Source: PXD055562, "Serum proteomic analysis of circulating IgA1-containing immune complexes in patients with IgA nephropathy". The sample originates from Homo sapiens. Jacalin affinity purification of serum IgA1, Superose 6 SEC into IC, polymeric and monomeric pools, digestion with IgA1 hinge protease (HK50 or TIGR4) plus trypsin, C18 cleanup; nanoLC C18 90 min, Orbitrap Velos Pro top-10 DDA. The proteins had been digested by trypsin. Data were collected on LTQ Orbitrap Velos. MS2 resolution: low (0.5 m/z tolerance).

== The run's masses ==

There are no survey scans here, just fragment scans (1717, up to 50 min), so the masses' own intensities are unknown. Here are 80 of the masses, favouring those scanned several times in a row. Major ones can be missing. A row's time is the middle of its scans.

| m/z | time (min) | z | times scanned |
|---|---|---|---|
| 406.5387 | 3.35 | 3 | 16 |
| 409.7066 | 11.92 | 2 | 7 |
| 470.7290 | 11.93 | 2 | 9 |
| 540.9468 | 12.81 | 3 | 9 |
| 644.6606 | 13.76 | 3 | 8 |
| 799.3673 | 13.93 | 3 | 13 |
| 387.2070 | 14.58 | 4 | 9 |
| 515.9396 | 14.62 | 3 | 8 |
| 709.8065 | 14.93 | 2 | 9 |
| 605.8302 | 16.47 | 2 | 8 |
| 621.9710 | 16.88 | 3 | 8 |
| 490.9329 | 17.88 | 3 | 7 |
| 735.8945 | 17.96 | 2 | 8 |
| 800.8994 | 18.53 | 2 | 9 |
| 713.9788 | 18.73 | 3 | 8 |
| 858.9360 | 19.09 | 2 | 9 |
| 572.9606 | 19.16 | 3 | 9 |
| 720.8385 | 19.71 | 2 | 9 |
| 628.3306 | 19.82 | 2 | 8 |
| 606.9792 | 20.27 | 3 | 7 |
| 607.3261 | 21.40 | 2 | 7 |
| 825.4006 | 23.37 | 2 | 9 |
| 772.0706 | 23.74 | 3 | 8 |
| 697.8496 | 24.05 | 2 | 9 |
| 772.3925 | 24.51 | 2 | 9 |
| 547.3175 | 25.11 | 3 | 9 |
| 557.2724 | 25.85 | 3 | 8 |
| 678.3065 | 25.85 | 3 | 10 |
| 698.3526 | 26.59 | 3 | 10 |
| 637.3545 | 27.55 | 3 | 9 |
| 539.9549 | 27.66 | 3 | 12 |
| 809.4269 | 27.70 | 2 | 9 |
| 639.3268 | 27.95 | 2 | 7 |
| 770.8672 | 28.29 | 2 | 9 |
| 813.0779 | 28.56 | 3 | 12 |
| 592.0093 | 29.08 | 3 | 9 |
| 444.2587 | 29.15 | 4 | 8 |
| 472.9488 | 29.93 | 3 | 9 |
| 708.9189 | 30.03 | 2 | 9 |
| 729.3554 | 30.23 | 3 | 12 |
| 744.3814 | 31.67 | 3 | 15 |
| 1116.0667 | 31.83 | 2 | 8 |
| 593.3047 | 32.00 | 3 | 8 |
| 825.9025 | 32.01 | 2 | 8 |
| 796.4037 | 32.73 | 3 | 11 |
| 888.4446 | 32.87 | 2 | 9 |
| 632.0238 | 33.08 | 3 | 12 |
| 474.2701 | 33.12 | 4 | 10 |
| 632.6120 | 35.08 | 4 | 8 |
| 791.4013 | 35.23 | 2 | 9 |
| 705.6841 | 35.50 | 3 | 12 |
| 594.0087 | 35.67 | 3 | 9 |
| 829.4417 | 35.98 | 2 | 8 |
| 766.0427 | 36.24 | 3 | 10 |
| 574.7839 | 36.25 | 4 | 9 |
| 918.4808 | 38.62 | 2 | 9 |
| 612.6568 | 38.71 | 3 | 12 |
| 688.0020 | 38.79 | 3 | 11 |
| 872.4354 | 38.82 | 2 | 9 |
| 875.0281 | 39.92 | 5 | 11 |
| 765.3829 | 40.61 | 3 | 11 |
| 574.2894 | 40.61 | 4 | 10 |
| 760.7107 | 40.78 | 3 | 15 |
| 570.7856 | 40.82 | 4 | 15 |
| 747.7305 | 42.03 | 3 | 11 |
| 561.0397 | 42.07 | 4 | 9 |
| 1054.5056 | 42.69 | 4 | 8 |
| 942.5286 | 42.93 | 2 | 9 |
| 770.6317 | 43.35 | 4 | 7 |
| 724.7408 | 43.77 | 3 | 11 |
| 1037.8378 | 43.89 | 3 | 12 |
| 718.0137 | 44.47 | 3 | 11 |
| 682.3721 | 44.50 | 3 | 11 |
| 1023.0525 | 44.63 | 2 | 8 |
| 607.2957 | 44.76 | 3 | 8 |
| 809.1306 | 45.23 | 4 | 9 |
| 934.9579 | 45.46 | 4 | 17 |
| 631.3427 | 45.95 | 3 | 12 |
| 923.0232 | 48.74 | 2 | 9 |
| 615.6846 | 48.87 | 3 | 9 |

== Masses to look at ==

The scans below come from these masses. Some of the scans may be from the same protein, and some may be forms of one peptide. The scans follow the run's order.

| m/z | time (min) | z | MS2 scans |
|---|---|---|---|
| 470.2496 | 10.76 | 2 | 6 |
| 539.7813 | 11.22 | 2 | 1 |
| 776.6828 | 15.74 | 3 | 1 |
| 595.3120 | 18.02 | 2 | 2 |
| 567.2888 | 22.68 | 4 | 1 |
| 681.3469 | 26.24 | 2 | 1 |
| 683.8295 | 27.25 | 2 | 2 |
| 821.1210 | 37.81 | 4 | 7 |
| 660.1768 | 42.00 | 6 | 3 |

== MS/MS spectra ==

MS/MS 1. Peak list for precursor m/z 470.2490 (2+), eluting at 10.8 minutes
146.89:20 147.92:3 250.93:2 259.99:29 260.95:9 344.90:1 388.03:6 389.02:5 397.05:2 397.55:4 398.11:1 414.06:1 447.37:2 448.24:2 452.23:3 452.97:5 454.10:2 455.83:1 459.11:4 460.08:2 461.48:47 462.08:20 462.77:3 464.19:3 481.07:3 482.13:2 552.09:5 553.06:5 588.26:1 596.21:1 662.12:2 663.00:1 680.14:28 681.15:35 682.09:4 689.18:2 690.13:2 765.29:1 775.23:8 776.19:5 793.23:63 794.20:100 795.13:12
Ions assigned:
y1 146.89
y2 259.99
y3 388.03
y4 459.11
parent-H2O++ 461.48
parent-NH3++ 462.08
b4 481.07
b5 552.09
b6 680.14
b7-H2O 775.23
b7 793.23
First choice: LHTEAQIQ (prob. 99%)
From: Alpha-2-macroglobulin (A2M, P01023)

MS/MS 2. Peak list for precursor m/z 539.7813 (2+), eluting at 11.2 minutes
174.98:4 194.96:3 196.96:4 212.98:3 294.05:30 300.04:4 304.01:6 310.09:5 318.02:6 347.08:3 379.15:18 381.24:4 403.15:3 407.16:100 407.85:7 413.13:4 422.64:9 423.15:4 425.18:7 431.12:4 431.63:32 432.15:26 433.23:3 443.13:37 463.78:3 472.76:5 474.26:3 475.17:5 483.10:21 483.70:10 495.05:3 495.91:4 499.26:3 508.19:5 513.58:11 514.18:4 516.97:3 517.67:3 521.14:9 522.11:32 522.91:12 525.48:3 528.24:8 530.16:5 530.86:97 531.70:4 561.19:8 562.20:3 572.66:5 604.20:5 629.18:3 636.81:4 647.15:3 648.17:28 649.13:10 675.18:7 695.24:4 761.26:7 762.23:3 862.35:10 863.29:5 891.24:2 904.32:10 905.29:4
Ions assigned:
y1 174.98
b3-H2O 300.04
y2 304.01
b3 318.02
a4 403.15
b4-H2O 413.13
y7-H2O++ 422.64
b4 431.12
y7++ 431.63
y3 432.15
y3 iso1 433.23
y8++ 483.10
parent-H2O++ 530.86
y4 561.19
y4 iso1 562.20
b6-H2O 629.18
b6 647.15
y5 648.17
y5 iso1 649.13
y6 761.26
y6 iso1 762.23
y7 862.35
y7 iso1 863.29
b8 904.32
b8 iso1 905.29
First choice: ICTLSEKER (prob. 99%)
From: Albumin (ALB, P02768)

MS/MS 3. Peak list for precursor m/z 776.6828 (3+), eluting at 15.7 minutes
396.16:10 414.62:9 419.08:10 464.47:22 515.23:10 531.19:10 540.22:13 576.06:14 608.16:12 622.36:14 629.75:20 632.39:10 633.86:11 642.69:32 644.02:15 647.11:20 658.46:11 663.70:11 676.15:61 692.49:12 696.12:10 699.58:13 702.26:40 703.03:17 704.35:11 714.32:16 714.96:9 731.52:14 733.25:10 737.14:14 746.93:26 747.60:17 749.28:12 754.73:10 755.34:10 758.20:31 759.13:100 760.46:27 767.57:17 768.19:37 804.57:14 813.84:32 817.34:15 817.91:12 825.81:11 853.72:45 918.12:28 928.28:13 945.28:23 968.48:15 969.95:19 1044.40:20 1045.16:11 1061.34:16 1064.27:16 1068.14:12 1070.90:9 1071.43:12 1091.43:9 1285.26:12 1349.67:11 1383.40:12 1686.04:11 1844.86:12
Ions assigned:
b14-H2O++ 633.86
b14++ 642.69
y12-H2O++ 658.46
y20+++ 676.15
b15++ 692.49
y13++ 696.12
y6 702.26
y15++ 768.19
b17++ 813.84
y7 817.34
y16++ 825.81
y17++ 853.72
y18++ 918.12
y8-NH3 928.28
y8 945.28
y19++ 969.95
y9 1044.40
y21++ 1070.90
b22++ 1091.43
b15 1383.40
First choice: GMDSCKGDSGGAFAVQDPNDKTK (prob. 99%)
From: Complement C1s subcomponent (C1S, P09871)

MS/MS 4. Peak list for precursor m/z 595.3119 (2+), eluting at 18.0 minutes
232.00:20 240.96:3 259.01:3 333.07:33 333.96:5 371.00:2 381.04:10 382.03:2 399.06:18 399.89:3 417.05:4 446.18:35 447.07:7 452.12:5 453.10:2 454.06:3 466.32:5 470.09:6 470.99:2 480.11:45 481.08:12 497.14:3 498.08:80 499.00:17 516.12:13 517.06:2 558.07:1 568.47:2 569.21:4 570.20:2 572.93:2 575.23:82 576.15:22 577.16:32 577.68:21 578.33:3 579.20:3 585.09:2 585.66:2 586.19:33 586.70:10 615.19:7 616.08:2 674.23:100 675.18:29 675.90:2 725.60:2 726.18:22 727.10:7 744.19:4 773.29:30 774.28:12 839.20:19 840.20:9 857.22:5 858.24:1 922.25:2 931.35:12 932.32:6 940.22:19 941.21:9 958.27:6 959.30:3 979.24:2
Ions assigned: nothing assigned
First choice: no confident match

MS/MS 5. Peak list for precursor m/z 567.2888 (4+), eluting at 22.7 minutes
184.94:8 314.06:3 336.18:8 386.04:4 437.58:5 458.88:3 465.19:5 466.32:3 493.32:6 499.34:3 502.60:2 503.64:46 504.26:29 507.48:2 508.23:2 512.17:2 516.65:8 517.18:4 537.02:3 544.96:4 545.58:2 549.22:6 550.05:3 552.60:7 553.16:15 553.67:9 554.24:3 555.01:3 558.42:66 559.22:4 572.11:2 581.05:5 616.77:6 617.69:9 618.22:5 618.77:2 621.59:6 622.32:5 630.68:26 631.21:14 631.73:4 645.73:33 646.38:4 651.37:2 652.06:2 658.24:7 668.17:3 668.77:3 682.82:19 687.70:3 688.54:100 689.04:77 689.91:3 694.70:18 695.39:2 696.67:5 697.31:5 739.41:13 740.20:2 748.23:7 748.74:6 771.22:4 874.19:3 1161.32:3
Ions assigned:
b2 184.94
y9++ 503.64
y10++ 553.16
y11++ 617.69
b12++ 630.68
b6 658.24
y19+++ 694.70
y14-H2O++ 739.41
First choice: ALESQELCGTEVPSVPEHGRK (prob. 99%)
From: Alpha-2-macroglobulin (A2M, P01023)

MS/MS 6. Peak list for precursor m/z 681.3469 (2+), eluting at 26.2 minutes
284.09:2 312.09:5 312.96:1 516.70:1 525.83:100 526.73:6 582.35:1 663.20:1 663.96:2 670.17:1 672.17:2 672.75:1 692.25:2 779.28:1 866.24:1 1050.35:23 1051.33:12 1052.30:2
Ions assigned: nothing assigned
First choice: no peptide assigned

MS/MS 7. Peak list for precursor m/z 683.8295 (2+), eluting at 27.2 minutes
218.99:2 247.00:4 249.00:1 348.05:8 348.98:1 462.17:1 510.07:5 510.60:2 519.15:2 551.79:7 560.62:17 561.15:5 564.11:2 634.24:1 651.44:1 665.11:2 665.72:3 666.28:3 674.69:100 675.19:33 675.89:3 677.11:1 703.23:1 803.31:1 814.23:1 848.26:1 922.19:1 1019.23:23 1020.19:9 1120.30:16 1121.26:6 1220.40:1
Ions assigned:
a2 218.99
b2 247.00
b3 348.05
y10++ 510.07
y11-H2O++ 551.79
y11++ 560.62
y6 564.11
parent-H2O++ 674.69
b7 803.31
y10 1019.23
y10 iso1 1020.19
y11 1120.30
y11 iso1 1121.26
b12 1220.40
First choice: VFTPNMICAGGEK (prob. 99%)
From: Complement C1s subcomponent (C1S, P09871)

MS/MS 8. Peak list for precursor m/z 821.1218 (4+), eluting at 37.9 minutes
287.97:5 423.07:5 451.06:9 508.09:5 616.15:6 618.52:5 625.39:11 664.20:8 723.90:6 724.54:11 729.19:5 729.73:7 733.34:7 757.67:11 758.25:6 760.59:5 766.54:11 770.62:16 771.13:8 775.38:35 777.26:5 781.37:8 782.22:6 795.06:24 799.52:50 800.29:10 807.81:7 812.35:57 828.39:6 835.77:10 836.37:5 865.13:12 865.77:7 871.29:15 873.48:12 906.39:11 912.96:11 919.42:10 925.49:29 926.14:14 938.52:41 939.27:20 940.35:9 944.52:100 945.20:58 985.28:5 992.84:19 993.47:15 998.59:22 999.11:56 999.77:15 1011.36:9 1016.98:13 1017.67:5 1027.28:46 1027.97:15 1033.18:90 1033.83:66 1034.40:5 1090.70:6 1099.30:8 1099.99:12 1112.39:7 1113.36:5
Ions assigned:
b3 287.97
b4 451.06
b5 508.09
y11++ 625.39
y6 664.20
y20+++ 766.54
y7 777.26
b7-H2O or b20+++ 781.37
b7 799.52
b21+++ 835.77
y22+++ 871.29
b22+++ 873.48
b15++ 912.96
y23+++ 925.49
y24+++ 944.52
b8 985.28
y25+++ 999.11
y9 1011.36
b17++ or b26+++ 1016.98
y26+++ 1033.18
y19++ 1099.99
First choice: SPCYGYQWVSEEHEEAHHTAYLVFSPSK (prob. 99%)
From: Alpha-2-macroglobulin (A2M, P01023)

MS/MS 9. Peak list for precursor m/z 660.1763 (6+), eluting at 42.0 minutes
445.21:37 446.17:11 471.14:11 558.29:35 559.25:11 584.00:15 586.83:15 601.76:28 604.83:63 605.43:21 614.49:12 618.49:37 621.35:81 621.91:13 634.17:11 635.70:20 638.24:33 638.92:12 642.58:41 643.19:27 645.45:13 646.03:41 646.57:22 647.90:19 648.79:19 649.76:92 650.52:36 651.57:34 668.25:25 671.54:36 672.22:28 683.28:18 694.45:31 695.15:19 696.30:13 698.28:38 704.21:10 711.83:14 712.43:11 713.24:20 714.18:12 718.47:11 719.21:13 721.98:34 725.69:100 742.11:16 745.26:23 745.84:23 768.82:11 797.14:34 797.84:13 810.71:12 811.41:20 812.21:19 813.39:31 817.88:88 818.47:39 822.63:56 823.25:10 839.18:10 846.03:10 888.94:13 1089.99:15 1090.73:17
Ions assigned:
y4 445.21
y4 iso1 446.17
b4 471.14
y5 558.29
y5 iso1 559.25
b11++ 647.90
y6 671.54
b6 713.24
First choice: SFVHLEPMSHELPCGHTQTVQAHYILNGGTLLGLKK (prob. 90%)
From: Alpha-2-macroglobulin (A2M, P01023)

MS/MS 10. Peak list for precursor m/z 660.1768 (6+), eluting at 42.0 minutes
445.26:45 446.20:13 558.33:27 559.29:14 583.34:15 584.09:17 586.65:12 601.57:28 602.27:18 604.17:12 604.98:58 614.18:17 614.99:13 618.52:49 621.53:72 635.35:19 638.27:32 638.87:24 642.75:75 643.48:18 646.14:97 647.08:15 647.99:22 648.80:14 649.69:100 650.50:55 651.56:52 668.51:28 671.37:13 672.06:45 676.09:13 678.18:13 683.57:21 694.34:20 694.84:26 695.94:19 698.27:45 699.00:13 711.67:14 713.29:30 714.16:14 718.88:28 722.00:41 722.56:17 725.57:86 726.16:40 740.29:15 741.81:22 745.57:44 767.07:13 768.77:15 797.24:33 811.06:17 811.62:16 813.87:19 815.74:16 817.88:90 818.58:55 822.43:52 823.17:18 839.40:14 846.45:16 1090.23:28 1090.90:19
The same precursor as scan 9 and at about the same time. Shared peaks include that scan's b6, b11++, y4, y5 and y6.
Ions assigned:
y4 445.26
y4 iso1 446.20
y5 558.33
b10++ 583.34
y18+++ 642.75
b11++ 647.99
y6 671.37
b6 713.29
b6 iso1 714.16
First choice: SFVHLEPMSHELPCGHTQTVQAHYILNGGTLLGLKK (prob. 90%)
From: Alpha-2-macroglobulin (A2M, P01023)

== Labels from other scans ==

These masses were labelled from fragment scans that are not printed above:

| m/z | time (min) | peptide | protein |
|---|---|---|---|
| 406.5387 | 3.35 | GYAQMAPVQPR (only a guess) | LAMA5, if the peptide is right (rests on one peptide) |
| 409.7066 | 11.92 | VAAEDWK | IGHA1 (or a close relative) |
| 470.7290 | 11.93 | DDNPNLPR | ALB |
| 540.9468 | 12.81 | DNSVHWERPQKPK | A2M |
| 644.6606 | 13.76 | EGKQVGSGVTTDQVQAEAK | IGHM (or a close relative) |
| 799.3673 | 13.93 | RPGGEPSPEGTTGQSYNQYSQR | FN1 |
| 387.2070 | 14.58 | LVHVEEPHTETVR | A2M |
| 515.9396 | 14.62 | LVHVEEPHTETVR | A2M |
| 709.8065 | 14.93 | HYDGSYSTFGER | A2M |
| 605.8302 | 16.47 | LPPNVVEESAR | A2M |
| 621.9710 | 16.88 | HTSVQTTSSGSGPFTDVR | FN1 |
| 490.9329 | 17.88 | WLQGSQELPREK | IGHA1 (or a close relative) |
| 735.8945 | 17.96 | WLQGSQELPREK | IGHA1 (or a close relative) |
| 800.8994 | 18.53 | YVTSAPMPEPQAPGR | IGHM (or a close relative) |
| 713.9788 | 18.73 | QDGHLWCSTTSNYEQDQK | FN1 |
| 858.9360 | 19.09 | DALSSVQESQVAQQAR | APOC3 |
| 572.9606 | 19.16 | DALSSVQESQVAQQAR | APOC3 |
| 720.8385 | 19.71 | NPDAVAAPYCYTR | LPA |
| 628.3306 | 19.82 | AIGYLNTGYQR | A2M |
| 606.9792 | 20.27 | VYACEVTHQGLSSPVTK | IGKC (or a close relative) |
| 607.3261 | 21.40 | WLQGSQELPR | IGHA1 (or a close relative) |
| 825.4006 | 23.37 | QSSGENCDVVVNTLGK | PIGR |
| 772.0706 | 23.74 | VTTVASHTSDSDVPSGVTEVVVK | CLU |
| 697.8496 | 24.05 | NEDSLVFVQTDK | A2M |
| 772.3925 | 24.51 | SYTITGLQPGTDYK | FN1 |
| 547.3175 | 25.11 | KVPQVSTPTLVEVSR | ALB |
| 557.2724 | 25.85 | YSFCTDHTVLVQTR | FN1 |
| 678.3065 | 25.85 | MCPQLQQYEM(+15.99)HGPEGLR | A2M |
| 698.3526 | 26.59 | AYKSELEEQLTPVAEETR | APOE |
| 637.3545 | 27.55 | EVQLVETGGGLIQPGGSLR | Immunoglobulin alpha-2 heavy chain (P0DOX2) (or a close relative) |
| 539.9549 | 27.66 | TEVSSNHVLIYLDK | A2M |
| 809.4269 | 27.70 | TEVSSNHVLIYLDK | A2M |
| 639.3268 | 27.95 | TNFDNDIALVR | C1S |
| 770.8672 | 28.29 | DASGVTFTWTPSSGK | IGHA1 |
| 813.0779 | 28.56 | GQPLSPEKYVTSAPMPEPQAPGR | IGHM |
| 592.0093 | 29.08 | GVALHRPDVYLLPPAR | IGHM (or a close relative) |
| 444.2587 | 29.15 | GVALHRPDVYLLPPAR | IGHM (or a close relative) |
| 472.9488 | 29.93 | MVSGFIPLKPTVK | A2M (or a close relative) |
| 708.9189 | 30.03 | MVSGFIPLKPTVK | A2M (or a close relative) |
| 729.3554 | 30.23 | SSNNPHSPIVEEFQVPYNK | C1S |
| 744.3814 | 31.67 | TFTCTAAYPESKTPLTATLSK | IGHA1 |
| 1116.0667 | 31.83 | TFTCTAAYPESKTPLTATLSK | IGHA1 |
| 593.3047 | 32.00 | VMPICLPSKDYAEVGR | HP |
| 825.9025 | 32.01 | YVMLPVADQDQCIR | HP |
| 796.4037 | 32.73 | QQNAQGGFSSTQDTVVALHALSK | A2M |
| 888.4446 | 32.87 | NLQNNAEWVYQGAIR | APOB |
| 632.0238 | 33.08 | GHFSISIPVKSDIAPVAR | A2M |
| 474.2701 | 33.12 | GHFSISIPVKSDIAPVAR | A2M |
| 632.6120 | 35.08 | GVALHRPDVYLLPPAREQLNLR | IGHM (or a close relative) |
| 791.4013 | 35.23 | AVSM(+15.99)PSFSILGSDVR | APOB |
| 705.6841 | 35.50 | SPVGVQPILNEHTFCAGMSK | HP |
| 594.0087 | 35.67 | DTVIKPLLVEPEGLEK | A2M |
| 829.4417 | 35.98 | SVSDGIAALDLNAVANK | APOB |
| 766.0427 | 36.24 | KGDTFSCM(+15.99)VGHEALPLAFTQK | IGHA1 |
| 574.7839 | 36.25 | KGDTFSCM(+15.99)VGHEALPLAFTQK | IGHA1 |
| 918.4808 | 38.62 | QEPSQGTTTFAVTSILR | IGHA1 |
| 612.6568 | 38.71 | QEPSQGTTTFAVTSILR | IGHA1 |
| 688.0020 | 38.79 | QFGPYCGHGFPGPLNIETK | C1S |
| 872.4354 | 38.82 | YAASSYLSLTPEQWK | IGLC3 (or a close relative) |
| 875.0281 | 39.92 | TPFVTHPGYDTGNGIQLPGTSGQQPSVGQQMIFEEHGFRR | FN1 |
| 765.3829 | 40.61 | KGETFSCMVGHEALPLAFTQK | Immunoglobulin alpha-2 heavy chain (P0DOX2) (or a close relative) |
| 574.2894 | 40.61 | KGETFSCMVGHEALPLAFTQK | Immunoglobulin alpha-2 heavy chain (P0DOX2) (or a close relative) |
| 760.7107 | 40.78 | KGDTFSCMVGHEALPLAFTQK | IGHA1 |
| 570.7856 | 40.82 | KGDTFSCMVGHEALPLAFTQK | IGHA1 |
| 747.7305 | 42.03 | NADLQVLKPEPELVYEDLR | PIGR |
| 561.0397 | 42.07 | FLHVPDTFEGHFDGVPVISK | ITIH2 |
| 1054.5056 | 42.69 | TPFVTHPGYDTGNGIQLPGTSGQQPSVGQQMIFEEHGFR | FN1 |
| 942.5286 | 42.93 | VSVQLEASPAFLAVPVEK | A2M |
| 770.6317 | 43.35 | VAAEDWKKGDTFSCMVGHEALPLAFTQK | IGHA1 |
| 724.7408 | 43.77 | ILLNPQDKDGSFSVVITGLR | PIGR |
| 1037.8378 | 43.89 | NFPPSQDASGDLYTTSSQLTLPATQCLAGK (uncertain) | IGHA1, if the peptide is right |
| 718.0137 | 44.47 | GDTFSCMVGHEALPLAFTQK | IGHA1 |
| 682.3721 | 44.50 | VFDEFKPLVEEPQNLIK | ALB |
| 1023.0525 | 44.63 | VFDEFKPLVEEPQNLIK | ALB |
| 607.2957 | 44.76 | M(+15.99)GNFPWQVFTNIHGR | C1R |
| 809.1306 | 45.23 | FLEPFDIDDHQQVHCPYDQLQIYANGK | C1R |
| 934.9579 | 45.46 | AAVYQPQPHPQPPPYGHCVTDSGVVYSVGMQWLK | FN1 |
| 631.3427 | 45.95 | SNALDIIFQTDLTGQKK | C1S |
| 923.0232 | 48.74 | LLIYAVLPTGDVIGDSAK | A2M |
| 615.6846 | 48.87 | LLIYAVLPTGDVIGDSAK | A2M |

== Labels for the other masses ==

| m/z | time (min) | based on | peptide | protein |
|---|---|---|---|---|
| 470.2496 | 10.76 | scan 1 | LHTEAQIQ | A2M |
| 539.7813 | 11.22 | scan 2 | ICTLSEKER | ALB |
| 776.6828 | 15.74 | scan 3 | GMDSCKGDSGGAFAVQDPNDKTK | C1S |
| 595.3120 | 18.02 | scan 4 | not assigned | - |
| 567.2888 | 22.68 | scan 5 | ALESQELCGTEVPSVPEHGRK | A2M |
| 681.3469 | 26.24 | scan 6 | not assigned | - |
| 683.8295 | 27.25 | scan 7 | VFTPNMICAGGEK | C1S |
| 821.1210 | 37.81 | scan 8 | SPCYGYQWVSEEHEEAHHTAYLVFSPSK | A2M |
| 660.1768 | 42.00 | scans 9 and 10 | SFVHLEPMSHELPCGHTQTVQAHYILNGGTLLGLKK | A2M |

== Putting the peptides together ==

- Scans 1, 5, 8, 9 and 10: 4 peptides of Alpha-2-macroglobulin (A2M, P01023). These scans cover residues 320-327, 429-492 and 876-896 of its 1474 residues.
- Scans 3 and 7: 2 peptides of Complement C1s subcomponent (C1S, P09871). These scans cover residues 611-646 of its 688 residues.